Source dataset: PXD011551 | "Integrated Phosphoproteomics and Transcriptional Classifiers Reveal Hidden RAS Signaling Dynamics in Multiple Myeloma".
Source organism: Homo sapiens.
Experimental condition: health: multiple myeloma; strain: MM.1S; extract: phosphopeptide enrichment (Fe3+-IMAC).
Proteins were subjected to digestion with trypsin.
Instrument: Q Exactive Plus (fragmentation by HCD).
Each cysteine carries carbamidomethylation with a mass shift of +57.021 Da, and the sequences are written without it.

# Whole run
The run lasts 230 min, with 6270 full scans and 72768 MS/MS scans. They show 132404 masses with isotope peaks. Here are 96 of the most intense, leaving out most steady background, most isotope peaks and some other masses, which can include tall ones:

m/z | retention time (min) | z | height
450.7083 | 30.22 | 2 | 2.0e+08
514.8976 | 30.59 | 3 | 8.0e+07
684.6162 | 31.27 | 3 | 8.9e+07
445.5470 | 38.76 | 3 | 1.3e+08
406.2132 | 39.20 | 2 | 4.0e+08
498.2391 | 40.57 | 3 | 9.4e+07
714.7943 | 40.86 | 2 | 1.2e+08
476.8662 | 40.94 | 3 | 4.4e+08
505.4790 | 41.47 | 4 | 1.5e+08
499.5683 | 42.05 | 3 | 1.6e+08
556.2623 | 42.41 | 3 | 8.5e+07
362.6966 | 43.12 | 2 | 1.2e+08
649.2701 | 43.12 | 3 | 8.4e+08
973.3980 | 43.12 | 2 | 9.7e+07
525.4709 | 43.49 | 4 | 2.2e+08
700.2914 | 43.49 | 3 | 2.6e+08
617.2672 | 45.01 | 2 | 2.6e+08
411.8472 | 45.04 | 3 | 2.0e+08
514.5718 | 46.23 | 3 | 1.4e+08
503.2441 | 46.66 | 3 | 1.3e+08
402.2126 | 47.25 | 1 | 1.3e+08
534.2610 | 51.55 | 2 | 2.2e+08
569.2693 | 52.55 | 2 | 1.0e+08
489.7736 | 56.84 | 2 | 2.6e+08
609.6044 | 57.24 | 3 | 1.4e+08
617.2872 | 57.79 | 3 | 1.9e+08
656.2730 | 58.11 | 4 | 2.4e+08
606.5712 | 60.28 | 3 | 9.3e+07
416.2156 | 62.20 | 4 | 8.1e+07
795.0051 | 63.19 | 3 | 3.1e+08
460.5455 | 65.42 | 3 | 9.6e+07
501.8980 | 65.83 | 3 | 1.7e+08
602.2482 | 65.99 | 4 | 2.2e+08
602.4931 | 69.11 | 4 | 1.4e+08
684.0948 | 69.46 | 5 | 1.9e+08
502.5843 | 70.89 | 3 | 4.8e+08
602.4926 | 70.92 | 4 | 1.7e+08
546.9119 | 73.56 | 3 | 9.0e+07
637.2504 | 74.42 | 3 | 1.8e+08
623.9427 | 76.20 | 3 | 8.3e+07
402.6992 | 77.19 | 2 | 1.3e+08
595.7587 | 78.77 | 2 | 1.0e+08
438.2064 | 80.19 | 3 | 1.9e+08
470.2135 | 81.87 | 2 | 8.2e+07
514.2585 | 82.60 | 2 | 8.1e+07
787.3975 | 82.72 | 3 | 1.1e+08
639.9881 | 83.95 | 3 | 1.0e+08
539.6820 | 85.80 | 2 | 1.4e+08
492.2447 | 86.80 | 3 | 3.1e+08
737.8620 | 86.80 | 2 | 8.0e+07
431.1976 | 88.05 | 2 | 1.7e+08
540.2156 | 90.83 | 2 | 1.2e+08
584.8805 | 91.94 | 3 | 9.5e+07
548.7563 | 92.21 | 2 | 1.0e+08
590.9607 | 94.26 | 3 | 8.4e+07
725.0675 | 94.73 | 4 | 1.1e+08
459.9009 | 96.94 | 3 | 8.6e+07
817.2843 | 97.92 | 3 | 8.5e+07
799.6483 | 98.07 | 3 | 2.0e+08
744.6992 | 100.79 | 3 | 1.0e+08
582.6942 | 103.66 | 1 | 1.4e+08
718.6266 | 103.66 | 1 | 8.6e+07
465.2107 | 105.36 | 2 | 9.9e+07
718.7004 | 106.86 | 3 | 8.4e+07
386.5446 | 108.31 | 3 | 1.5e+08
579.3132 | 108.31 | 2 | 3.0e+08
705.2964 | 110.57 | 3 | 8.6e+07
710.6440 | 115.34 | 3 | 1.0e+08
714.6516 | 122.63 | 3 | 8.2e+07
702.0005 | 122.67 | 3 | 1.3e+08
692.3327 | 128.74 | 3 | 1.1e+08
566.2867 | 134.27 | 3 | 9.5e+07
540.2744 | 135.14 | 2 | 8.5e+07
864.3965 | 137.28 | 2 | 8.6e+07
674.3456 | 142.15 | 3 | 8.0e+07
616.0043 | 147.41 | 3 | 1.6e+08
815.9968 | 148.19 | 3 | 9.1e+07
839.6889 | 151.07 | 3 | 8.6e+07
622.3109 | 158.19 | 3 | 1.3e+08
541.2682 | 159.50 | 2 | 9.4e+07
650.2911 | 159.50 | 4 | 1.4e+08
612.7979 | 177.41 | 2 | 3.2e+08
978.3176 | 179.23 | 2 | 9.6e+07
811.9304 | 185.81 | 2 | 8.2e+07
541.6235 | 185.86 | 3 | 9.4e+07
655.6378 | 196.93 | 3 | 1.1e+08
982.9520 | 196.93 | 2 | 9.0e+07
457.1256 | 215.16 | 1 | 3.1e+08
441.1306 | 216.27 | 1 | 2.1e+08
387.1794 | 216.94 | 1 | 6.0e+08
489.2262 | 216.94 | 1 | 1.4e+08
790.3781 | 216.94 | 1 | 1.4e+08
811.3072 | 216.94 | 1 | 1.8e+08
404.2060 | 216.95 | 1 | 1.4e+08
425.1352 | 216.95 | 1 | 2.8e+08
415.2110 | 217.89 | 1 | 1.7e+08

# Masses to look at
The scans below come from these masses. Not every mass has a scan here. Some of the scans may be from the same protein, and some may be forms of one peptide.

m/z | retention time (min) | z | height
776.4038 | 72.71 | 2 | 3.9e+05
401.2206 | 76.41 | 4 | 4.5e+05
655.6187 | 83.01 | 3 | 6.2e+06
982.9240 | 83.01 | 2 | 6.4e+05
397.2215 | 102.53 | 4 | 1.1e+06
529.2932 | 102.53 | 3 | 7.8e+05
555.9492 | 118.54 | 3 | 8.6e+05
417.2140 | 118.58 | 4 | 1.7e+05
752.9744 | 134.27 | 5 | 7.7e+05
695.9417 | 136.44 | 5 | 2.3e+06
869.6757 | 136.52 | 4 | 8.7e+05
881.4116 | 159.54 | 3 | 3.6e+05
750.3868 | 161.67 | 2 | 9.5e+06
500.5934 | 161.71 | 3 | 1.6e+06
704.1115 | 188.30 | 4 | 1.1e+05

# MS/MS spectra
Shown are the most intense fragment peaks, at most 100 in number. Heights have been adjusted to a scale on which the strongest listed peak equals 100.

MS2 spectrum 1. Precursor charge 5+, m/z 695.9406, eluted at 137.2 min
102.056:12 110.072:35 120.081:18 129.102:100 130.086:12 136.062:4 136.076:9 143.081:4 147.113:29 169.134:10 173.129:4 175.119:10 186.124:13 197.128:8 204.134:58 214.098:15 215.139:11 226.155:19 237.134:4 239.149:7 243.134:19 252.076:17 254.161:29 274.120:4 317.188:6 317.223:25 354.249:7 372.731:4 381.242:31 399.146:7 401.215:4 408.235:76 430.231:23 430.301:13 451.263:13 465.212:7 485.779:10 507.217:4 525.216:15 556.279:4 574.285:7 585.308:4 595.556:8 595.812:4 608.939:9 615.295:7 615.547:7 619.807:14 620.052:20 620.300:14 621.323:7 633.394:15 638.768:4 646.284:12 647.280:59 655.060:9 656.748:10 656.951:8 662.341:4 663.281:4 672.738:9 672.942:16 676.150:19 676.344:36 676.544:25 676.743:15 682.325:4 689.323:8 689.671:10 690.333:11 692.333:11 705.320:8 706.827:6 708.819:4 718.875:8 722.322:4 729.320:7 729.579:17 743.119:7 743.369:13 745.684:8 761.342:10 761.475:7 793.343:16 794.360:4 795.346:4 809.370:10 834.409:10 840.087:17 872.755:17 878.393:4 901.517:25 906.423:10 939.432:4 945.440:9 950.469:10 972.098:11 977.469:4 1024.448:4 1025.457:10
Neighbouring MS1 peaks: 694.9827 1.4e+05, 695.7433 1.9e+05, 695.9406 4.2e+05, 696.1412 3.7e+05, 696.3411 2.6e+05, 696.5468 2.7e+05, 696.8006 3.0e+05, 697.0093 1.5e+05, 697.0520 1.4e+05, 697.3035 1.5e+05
Peptide candidates:
  RPAT[Phospho]PKKPVGEVHSQFSTGHANS[Phospho]PCTIIIGK at M+1 (prob. 35%)
  RPAT[Phospho]PKKPVGEVHS[Phospho]QFSTGHANSPCTIIIGK at M+1 (prob. 30%)
  RPAT[Phospho]PKKPVGEVHSQFS[Phospho]TGHANSPCTIIIGK at M+1 (prob. 20%)
  RPAT[Phospho]PKKPVGEVHSQFST[Phospho]GHANSPCTIIIGK at M+1 (prob. 5%)
Protein: Proliferation marker protein Ki-67 (MKI67, P46013)
Fragment ions (best match):
102.056	E immonium
110.072	H immonium
120.081	F immonium
129.102	y1-H2O
130.086	y1-NH3
147.113	y1
186.124	y2-H2O
204.134	y2
237.134	b2-NH3
254.161	b2
354.249	internal PKK
381.242	b7-H3PO4++
408.235	b4-H3PO4
430.231	b7++
430.301	y4
451.263	y8++
585.308	internal PCTII
621.323	b11++
662.341	b12-NH3++
676.150	precursor-H3PO4^5
692.333	precursor-NH3^5
761.475	b7-H3PO4
809.370	y15-H2O++
872.755	y24+++
901.517	y8
950.469	y18-H3PO4++

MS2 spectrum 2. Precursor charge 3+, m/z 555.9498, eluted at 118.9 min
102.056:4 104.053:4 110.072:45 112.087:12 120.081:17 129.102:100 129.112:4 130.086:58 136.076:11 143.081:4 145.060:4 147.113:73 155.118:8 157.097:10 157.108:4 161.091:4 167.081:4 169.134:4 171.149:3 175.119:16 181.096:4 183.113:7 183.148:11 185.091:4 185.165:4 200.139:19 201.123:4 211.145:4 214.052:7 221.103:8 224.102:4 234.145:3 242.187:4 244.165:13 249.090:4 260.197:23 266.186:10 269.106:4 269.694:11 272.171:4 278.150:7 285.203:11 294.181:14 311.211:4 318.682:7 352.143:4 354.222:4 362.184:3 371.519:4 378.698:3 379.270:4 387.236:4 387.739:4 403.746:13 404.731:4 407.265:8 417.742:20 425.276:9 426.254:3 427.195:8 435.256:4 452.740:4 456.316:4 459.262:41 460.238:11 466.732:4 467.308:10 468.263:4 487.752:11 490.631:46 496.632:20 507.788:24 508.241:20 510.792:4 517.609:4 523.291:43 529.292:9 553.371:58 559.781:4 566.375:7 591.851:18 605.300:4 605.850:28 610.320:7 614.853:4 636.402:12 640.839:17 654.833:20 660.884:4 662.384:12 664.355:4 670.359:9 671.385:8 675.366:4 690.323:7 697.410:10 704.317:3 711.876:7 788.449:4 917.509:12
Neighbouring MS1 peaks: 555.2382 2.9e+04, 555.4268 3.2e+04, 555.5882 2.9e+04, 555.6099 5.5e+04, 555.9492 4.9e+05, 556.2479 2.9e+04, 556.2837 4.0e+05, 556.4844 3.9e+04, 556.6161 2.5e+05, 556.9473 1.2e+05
Peptide candidates:
  RKS[Phospho]LVMHT[Phospho]PPVLK (prob. 99%)
Protein: Proliferation marker protein Ki-67 (MKI67, P46013)
Fragment ions:
104.053	M immonium
110.072	H immonium
112.087	R-NH3 immonium
129.102	y1-H2O
129.112	a1
130.086	y1-NH3
147.113	y1
242.187	y2-H2O
260.197	y2
285.203	b2
294.181	internal PPV
354.222	b3-H3PO4
387.236	y7-H3PO4++
407.265	internal PPVL
417.742	b7-H3PO4++
456.316	y4
466.732	b7++
467.308	b4-H3PO4
523.291	precursor-H3PO4+++
553.371	y5
566.375	b5-H3PO4
605.300	b10-H3PO4++
636.402	y6-H3PO4
654.833	b11-H3PO4++
664.355	b5

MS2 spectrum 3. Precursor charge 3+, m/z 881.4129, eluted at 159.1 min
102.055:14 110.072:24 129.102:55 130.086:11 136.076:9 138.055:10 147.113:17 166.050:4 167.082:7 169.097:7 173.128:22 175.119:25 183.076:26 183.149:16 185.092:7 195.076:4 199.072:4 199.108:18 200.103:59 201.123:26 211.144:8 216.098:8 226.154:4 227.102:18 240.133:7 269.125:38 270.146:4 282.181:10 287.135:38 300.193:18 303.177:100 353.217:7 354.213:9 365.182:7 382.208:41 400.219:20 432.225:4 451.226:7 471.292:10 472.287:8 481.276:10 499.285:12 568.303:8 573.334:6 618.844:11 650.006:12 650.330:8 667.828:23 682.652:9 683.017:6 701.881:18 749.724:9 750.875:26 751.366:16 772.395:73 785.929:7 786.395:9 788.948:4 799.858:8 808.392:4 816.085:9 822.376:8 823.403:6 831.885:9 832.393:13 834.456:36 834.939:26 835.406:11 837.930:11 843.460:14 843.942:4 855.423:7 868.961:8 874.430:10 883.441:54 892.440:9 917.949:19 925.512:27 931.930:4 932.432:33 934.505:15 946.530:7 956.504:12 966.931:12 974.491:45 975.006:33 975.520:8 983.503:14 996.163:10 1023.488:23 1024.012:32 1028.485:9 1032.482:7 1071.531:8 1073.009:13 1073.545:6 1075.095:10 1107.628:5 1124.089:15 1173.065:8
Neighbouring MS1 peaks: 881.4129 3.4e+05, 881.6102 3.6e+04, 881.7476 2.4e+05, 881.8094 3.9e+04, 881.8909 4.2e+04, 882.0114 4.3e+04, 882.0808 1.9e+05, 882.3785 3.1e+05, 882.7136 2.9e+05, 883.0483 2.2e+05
Peptide candidates:
  AQSLVIS[Phospho]PPAPS[Phospho]PRKT[Phospho]PVASDQR (prob. 99%)
Protein: Proliferation marker protein Ki-67 (MKI67, P46013)
Fragment ions:
169.097	internal PA
173.128	internal SL-CO
175.119	y1
183.076	b2-NH3
200.103	b2
201.123	internal SL
216.098	internal QS
269.125	b3-H2O
282.181	internal SLV-H2O
287.135	b3
300.193	internal SLV
303.177	y2
382.208	b4-H2O
400.219	b4
471.292	a5
481.276	b5-H2O
499.285	b5
618.844	y11-H3PO4++
667.828	y11++
750.875	y13-H3PO4++
772.395	y7
786.395	y14-H3PO4++
799.858	y13++
883.441	y16-H3PO4++
932.432	y16++
946.530	b10-H3PO4
966.931	y17-H3PO4++
1023.488	y18-H3PO4++
1073.009	y19-H3PO4++
1173.065	y21-H3PO4++

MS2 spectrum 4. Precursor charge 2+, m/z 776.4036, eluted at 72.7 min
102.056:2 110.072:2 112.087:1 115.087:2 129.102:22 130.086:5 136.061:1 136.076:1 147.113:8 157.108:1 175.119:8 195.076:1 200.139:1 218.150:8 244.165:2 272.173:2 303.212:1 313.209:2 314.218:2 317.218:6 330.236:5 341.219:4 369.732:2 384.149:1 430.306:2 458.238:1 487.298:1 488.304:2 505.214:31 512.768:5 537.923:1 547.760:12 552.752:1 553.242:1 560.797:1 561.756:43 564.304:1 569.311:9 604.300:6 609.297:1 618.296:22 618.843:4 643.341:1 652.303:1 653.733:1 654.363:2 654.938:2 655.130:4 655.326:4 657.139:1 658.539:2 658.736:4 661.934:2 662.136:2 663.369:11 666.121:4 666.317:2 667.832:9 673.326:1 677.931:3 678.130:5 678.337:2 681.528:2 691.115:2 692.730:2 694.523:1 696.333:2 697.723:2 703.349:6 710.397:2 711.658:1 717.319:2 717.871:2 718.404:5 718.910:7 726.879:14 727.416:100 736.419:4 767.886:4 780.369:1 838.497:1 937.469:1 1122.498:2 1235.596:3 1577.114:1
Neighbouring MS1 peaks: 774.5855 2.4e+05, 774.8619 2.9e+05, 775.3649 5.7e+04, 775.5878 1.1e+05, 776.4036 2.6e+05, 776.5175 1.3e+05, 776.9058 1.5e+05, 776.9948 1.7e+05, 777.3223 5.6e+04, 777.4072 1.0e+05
Peptide candidates:
  RRSGAS[Phospho]EANLIVAK (prob. 45%)
  RRS[Phospho]GASEANLIVAK (prob. 45%)
Protein: Proliferation marker protein Ki-67 (MKI67, P46013)
Fragment ions (best match):
102.056	E immonium
112.087	R-NH3 immonium
129.102	y1-H2O
130.086	y1-NH3
147.113	y1
200.139	y2-H2O
218.150	y2
313.209	b2
317.218	y3
341.219	internal NLI
430.306	y4
505.214	b9++
512.768	b10-H3PO4++
552.752	b10-H2O++
553.242	b10-NH3++
561.756	b10++
569.311	b11-H3PO4++
609.297	b11-H2O++
618.296	b11++
618.843	b12-H3PO4++
654.363	b13-H3PO4++
667.832	b12++
703.349	b13++
727.416	precursor-H3PO4++
767.886	precursor-NH3++
1122.498	b10
1235.596	b11

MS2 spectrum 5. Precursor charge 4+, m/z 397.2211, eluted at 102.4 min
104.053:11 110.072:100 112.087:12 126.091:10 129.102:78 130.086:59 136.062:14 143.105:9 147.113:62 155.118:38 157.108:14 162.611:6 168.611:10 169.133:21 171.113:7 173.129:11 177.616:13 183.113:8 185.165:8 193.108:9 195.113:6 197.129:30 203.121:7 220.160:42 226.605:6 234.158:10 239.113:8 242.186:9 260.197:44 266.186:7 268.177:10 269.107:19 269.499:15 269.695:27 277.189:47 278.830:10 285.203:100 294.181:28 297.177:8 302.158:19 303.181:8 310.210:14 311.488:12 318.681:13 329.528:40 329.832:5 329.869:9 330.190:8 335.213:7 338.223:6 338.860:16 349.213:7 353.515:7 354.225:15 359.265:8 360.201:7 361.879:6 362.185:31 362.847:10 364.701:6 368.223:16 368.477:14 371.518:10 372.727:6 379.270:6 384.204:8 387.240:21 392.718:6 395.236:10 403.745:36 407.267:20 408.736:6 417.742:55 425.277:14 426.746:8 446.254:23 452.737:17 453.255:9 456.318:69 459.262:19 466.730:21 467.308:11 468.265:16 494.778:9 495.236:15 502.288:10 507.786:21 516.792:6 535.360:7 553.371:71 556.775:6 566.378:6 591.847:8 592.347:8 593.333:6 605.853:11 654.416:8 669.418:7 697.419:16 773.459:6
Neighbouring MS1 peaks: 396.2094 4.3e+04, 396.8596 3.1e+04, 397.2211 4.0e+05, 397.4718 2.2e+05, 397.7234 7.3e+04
Relative to scan 2, this peptide measures about 79.97 Da lighter. Shared peaks include scan 2's b2, b7++, y1, y2, y4 and y5.
Peptide candidates:
  RKS[Phospho]LVMHTPPVLK (prob. 99%)
Protein: Proliferation marker protein Ki-67 (MKI67, P46013)
Fragment ions:
104.053	M immonium
110.072	H immonium
112.087	R-NH3 immonium
129.102	y1-H2O
130.086	y1-NH3
143.105	b2++
147.113	y1
169.133	internal PV-CO
177.616	b3-H3PO4++
195.113	internal PP
197.129	internal PV
226.605	b3++
234.158	b4-H3PO4++
239.113	internal HT
242.186	y2-H2O
260.197	y2
268.177	b2-NH3
269.107	internal MH
277.189	y5++
285.203	b2
294.181	internal PPV
310.210	internal PVL
311.488	b7+++
349.213	b6-H3PO4++
354.225	b3-H3PO4
359.265	y3
372.727	precursor-H3PO4++++
387.240	y7-H2O++
392.718	precursor-H2O++++
407.267	internal PPVL
417.742	b7-H3PO4++
456.318	y4
466.730	b7++
467.308	b4-H3PO4
468.265	b8-H3PO4++
502.288	y9-H2O++
516.792	b9-H3PO4++
553.371	y5
556.775	b9-H2O++
566.378	b5-H3PO4
654.416	y6
697.419	b6-H3PO4
773.459	y7-H2O

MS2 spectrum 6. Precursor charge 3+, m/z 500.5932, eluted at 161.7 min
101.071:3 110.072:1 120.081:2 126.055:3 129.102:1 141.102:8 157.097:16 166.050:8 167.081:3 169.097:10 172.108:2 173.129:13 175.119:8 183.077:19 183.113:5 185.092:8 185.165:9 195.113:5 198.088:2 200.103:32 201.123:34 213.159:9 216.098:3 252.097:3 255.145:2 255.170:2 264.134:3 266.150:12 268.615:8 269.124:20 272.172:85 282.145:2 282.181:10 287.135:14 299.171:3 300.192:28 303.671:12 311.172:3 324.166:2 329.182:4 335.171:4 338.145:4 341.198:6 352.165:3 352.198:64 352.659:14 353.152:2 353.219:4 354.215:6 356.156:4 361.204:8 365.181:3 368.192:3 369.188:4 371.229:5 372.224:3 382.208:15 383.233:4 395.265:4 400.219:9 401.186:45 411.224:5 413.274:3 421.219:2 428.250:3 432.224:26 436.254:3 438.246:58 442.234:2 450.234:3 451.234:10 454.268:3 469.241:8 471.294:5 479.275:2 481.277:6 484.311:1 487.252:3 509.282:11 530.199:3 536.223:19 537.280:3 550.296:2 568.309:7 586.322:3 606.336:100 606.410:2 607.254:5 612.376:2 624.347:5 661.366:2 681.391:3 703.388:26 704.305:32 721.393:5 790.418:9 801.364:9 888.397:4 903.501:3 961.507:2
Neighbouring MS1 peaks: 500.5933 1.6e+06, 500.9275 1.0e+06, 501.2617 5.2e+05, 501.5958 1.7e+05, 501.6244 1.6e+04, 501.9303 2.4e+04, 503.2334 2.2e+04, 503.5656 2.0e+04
Relative to scan 3, the neutral mass is about 1142.46 Da lighter. Recurring here: scan 3's b2, b3, b4 and y1.
Peptide candidates:
  AQSLVISPPAPS[Phospho]PR (prob. 99%)
Protein: Proliferation marker protein Ki-67 (MKI67, P46013)
Fragment ions:
101.071	Q immonium
141.102	internal PA-CO
157.097	internal SP-CO
167.081	internal SP-H2O
169.097	internal PA
172.108	a2
173.129	internal SL-CO
175.119	y1
183.077	b2-NH3
183.113	internal SL-H2O
185.092	internal SP
185.165	internal LV-CO
195.113	internal PP
198.088	internal QS-H2O
200.103	b2
201.123	internal SL
213.159	internal LV
216.098	internal QS
255.145	y2-NH3
264.134	internal SPP-H2O
266.150	internal PPA
268.615	y4++
269.124	b3-H2O
272.172	y2
282.145	internal SPP
282.181	internal SLV-H2O
287.135	b3
300.192	internal SLV
303.671	y6-H3PO4++
311.172	internal QSL-H2O
329.182	internal QSL
352.198	y7-H3PO4++
352.659	y6++
372.224	a4
382.208	b4-H2O
400.219	b4
401.186	y7++
413.274	internal SLVI
428.250	internal QSLV
438.246	y4-H3PO4
481.277	b5-H2O
509.282	y5-H3PO4
530.199	internal PPAPS[Phospho]
536.223	y4
606.336	y6-H3PO4
607.254	y5
612.376	b6
681.391	b7-H2O
703.388	y7-H3PO4
790.418	y8-H3PO4
801.364	y7
888.397	y8
903.501	y9-H3PO4

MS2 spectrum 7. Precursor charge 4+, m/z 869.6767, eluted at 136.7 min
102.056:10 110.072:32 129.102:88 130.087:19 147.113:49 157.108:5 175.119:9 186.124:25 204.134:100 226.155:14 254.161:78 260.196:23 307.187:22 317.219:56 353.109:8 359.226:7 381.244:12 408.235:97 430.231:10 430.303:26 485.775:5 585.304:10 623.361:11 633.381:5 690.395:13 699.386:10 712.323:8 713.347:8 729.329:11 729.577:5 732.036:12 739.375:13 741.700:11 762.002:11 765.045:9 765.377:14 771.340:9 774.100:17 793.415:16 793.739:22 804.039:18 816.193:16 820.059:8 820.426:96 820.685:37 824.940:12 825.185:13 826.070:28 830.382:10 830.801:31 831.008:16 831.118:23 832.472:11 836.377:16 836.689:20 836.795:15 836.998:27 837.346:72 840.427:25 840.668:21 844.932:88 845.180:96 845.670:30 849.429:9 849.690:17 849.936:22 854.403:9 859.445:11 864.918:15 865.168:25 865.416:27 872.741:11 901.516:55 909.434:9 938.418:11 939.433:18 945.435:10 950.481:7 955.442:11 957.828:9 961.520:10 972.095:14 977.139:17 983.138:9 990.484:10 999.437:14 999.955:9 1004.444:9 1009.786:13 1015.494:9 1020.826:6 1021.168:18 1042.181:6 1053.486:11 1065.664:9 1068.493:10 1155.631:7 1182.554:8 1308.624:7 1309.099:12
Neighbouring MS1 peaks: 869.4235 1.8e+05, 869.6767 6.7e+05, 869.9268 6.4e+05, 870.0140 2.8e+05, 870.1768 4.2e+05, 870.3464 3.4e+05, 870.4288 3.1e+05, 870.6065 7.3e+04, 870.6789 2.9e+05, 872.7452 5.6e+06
Peptide candidates:
  RPAT[Phospho]PKKPVGEVHSQFSTGHANS[Phospho]PCTIIIGK at M+1 (prob. 85%)
Protein: Proliferation marker protein Ki-67 (MKI67, P46013)
Fragment ions:
102.056	E immonium
110.072	H immonium
129.102	y1-H2O
130.087	y1-NH3
147.113	y1
186.124	y2-H2O
204.134	y2
254.161	b2
307.187	b3-H2O
317.219	y3
381.244	b7-H3PO4++
408.235	b4-H3PO4
430.231	b7++
430.303	y4
485.775	y9-H3PO4++
585.304	internal PCTII
633.381	b6-H3PO4
690.395	b13-H3PO4++
712.323	y19+++
713.347	b6-H2O
739.375	b13++
765.045	b21+++
765.377	b21+++ isotope
844.932	precursor-H3PO4++++
845.180	precursor-H3PO4++++ isotope
859.445	b7
864.918	precursor-H2O++++
865.168	precursor-NH3++++
865.416	precursor-NH3++++ isotope
872.741	y24+++
901.516	y8
950.481	y18-H3PO4++
990.484	y27+++
1053.486	b28+++
1155.631	y11-H3PO4
1182.554	y10
1308.624	y24++

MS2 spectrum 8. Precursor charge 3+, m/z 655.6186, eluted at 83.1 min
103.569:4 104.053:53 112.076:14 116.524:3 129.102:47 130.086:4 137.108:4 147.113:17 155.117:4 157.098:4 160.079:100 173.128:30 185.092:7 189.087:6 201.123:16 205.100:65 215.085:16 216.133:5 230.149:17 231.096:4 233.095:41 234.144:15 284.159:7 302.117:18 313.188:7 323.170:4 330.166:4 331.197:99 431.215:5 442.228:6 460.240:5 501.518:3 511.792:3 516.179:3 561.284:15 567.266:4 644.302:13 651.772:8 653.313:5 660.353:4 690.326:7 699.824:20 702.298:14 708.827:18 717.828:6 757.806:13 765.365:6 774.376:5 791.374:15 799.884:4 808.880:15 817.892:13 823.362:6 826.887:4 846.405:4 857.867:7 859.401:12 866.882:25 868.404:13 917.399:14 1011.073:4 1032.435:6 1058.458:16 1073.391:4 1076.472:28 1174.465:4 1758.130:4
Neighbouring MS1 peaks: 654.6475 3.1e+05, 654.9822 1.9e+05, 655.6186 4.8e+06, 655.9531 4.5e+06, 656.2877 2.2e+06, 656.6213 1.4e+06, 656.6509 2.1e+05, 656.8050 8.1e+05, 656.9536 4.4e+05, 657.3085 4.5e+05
Peptide candidates:
  MTSLETKTS[Phospho]DTETEPSK (prob. 85%)
  MTSLETKT[Phospho]SDTETEPSK (prob. 10%)
Protein: Proliferation marker protein Ki-67 (MKI67, P46013)
Fragment ions (best match):
104.053	M immonium
129.102	y1-H2O
130.086	y1-NH3
147.113	y1
157.098	y3-H2O++
173.128	internal SL-CO
185.092	internal PS
189.087	internal TS
201.123	internal SL
205.100	a2
215.085	b2-H2O
216.133	y2-H2O
230.149	internal TK
231.096	internal ET
233.095	b2
234.144	y2
302.117	b3-H2O
313.188	y3-H2O
330.166	internal SLE
331.197	y3
431.215	internal TSLE
442.228	y4-H2O
460.240	y4
561.284	y5
651.772	y11++
653.313	y12-H3PO4++
690.326	y6
702.298	y12++
717.828	y13-H3PO4++
757.806	y13-H2O++
774.376	b7-NH3
791.374	y7
817.892	y15-H3PO4++
823.362	y14++
857.867	y15-H2O++
866.882	y15++
868.404	y16-H3PO4++
917.399	y16++
1073.391	y9
1174.465	b10

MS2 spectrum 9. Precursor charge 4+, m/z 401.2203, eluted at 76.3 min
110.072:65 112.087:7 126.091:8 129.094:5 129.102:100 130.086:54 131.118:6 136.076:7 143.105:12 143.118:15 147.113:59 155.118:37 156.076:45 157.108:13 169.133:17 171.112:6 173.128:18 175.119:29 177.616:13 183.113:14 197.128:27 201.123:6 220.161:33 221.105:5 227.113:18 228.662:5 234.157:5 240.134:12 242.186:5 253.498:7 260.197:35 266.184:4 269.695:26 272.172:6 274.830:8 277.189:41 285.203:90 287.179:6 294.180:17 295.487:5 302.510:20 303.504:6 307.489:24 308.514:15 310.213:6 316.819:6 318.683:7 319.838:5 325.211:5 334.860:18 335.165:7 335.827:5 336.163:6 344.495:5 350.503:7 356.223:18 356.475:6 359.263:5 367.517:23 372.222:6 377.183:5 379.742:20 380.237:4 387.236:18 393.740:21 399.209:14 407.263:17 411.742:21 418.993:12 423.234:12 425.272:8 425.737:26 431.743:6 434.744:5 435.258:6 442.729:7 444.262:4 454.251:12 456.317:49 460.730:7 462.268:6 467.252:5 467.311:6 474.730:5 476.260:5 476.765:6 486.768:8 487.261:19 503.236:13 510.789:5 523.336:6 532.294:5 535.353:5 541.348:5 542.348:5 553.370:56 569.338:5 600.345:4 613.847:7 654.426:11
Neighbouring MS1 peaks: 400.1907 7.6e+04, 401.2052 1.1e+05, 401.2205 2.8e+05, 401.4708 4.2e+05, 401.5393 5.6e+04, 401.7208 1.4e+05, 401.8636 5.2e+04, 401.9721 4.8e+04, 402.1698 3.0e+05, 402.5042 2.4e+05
Compared with scan 5, the neutral mass is about 16.00 Da heavier. The peaks in common include scan 5's b2, b2++, y1, y2, y3, y4, y5 and y5++. Shifted by that mass, divided by the ion's charge: scan 5's b7++ to 474.730, b7+++ to 316.819.
Peptide candidates:
  RKS[Phospho]LVM[Oxidation]HTPPVLK (prob. 98%)
Protein: Proliferation marker protein Ki-67 (MKI67, P46013)
Fragment ions:
110.072	H immonium
112.087	R-NH3 immonium
129.102	y1-H2O
130.086	y1-NH3
143.105	b2++
147.113	y1
177.616	b3-H3PO4++
228.662	y4++
234.157	b4-H3PO4++
242.186	y2-H2O
260.197	y2
277.189	y5++
285.203	b2
294.180	internal PPV
310.213	internal PVL
316.819	b7+++
350.503	b8+++
359.263	y3
387.236	y7-H2O++
407.263	internal PPVL
425.737	b7-H3PO4++
456.317	y4
467.311	b4-H3PO4
474.730	b7++
476.260	b8-H3PO4++
553.370	y5

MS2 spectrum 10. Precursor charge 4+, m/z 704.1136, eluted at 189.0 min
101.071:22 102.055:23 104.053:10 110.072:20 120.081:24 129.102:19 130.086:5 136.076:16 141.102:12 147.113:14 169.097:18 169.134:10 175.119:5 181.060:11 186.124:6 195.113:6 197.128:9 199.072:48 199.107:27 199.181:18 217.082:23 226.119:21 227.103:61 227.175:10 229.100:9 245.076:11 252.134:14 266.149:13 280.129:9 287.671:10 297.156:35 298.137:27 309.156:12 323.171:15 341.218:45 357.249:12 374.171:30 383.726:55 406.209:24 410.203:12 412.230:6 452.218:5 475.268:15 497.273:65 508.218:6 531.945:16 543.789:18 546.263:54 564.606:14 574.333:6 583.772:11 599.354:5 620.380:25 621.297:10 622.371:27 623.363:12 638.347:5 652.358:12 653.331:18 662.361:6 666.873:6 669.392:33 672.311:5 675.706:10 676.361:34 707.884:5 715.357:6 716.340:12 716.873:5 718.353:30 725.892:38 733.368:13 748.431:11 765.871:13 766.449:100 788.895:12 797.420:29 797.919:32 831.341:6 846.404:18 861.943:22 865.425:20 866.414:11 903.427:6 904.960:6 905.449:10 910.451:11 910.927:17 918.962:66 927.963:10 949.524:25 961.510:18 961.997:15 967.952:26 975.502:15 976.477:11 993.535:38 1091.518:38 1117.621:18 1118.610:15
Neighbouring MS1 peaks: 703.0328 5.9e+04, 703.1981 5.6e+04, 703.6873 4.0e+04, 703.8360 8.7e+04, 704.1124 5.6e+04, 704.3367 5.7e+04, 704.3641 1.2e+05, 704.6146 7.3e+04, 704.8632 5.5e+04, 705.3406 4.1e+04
Peptide candidates:
  RVS[Phospho]FGGHLRPELFDENLPPNTPLK (prob. 90%)
Protein: Proliferation marker protein Ki-67 (MKI67, P46013)
Fragment ions:
102.055	E immonium
110.072	H immonium
120.081	b2-NH3++
129.102	y1-H2O
130.086	y1-NH3
147.113	y1
309.156	internal PPN
357.249	y3
383.726	y7++
410.203	internal PPNT
564.606	b14+++
669.392	y6
715.357	b12++
748.431	y7-H2O
766.449	y7
788.895	b13++
797.420	b14-H3PO4++
797.919	b14-H3PO4++ isotope
846.404	b14++
861.943	b15-H3PO4++
910.927	b15++
918.962	b16-H3PO4++
967.952	b16++
975.502	b17-H3PO4++

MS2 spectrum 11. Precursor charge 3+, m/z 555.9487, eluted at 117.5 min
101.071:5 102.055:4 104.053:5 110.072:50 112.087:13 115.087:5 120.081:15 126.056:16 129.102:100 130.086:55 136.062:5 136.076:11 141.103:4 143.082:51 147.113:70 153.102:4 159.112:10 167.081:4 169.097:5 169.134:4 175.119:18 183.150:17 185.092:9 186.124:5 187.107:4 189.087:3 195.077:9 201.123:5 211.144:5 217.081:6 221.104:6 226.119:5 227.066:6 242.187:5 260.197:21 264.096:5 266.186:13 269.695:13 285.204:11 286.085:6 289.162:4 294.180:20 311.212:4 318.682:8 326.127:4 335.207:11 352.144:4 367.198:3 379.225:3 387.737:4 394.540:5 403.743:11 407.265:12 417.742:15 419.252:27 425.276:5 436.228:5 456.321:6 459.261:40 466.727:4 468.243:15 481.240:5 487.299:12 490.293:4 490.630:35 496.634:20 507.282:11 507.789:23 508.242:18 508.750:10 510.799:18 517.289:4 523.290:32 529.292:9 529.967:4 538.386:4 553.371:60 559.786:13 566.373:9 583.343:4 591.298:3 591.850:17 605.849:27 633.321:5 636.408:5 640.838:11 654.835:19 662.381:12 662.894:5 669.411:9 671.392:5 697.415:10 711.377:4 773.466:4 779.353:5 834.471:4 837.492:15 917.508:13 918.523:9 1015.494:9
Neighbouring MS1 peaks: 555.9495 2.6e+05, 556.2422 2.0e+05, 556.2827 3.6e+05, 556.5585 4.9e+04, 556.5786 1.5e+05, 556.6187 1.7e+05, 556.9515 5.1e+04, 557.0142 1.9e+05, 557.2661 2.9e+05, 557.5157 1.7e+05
The same precursor as scan 2. The peaks in common include scan 2's b2, b7++, y1, y2, y4 and y5.
Peptide candidates:
  RKS[Phospho]LVMHT[Phospho]PPVLK (prob. 99%)
Protein: Proliferation marker protein Ki-67 (MKI67, P46013)
Fragment ions:
104.053	M immonium
110.072	H immonium
112.087	R-NH3 immonium
129.102	y1-H2O
130.086	y1-NH3
147.113	y1
242.187	y2-H2O
260.197	y2
285.204	b2
294.180	internal PPV
407.265	internal PPVL
417.742	b7-H3PO4++
436.228	y7++
456.321	y4
466.727	b7++
523.290	precursor-H3PO4+++
553.371	y5
566.373	b5-H3PO4
636.408	y6-H3PO4
654.835	b11-H3PO4++
697.415	b6-H3PO4
711.377	b12-H3PO4++
773.466	y7-H3PO4
834.471	b7-H3PO4
1015.494	b8-H3PO4

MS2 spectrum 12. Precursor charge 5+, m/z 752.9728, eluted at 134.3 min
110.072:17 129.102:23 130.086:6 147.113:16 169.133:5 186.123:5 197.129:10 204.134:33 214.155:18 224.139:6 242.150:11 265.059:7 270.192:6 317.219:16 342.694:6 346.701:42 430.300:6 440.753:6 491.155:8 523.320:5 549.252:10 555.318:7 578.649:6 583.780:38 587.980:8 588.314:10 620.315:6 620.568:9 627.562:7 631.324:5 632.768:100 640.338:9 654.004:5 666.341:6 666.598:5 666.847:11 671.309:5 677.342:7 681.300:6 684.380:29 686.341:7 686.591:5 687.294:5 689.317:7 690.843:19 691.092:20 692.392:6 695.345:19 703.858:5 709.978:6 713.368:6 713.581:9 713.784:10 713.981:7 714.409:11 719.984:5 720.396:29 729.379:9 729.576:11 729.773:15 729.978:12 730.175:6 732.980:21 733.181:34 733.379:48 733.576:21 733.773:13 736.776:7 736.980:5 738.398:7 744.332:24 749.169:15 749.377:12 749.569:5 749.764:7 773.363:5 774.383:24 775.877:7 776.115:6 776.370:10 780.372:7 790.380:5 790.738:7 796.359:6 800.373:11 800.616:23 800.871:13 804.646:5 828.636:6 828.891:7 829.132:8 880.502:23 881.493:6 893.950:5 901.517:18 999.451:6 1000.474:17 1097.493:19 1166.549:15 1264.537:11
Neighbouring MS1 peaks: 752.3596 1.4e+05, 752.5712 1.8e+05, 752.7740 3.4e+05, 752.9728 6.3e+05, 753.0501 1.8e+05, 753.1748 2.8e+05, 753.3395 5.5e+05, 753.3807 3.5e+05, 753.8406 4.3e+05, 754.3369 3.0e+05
Peptide candidates:
  QRRPAT[Phospho]PKKPVGEVHS[Phospho]QFSTGHANSPCTIIIGK at M+2 (prob. 30%)
  QRRPAT[Phospho]PKKPVGEVHSQFSTGHANS[Phospho]PCTIIIGK at M+2 (prob. 30%)
  QRRPAT[Phospho]PKKPVGEVHSQFS[Phospho]TGHANSPCTIIIGK at M+2 (prob. 15%)
  QRRPAT[Phospho]PKKPVGEVHS[Phospho]QFSTGHAN[Deamidated]SPCTIIIGK at M+1 (prob. 10%)
Protein: Proliferation marker protein Ki-67 (MKI67, P46013), if the peptide is right
Fragment ions (best match):
110.072	H immonium
129.102	y1-H2O
130.086	y1-NH3
147.113	y1
186.123	y2-H2O
204.134	y2
317.219	y3
346.701	b6-H3PO4++
430.300	y4
523.320	b9-H3PO4++
587.980	b15+++
588.314	b15+++ isotope
692.392	b6-H3PO4
714.409	b13-H3PO4++
732.980	precursor-H3PO4^5
733.181	precursor-H3PO4^5 isotope
733.379	precursor-H3PO4^5 2nd isotope
733.576	precursor-H3PO4^5 3rd isotope
749.169	precursor-NH3^5
749.377	precursor-NH3^5 isotope
901.517	y8

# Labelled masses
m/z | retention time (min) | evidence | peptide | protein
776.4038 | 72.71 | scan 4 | RRSGAS[Phospho]EANLIVAK (site uncertain) | MKI67
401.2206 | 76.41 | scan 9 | RKS[Phospho]LVM[Oxidation]HTPPVLK | MKI67
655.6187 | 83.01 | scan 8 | MTSLETKTS[Phospho]DTETEPSK (site uncertain) | MKI67
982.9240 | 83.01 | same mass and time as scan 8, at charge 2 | MTSLETKTS[Phospho]DTETEPSK (site uncertain) | MKI67
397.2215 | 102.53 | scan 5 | RKS[Phospho]LVMHTPPVLK | MKI67
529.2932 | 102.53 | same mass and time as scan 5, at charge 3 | RKS[Phospho]LVMHTPPVLK | MKI67
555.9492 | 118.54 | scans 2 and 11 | RKS[Phospho]LVMHT[Phospho]PPVLK | MKI67
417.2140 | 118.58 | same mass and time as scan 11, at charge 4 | RKS[Phospho]LVMHT[Phospho]PPVLK | MKI67
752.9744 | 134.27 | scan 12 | QRRPAT[Phospho]PKKPVGEVHS[Phospho]QFSTGHANSPCTIIIGK at M+2 (only a guess) | MKI67, if the peptide is right
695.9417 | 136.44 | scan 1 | RPAT[Phospho]PKKPVGEVHSQFSTGHANS[Phospho]PCTIIIGK at M+1 (site uncertain) | MKI67
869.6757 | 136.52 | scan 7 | RPAT[Phospho]PKKPVGEVHSQFSTGHANS[Phospho]PCTIIIGK at M+1 | MKI67
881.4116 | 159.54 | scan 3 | AQSLVIS[Phospho]PPAPS[Phospho]PRKT[Phospho]PVASDQR | MKI67
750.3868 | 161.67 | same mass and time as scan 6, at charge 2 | AQSLVISPPAPS[Phospho]PR | MKI67
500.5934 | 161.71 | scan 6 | AQSLVISPPAPS[Phospho]PR | MKI67
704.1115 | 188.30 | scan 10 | RVS[Phospho]FGGHLRPELFDENLPPNTPLK | MKI67

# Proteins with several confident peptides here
- Scans 1, 2, 3, 4, 5, 6, 7, 8, 9, 10 and 11: 7 peptides of Proliferation marker protein Ki-67 (MKI67, P46013). These scans cover residues 505-528, 536-548, 573-595, 646-659, 691-721 and 851-867 of its 3256 residues. Scan 12 may belong here too.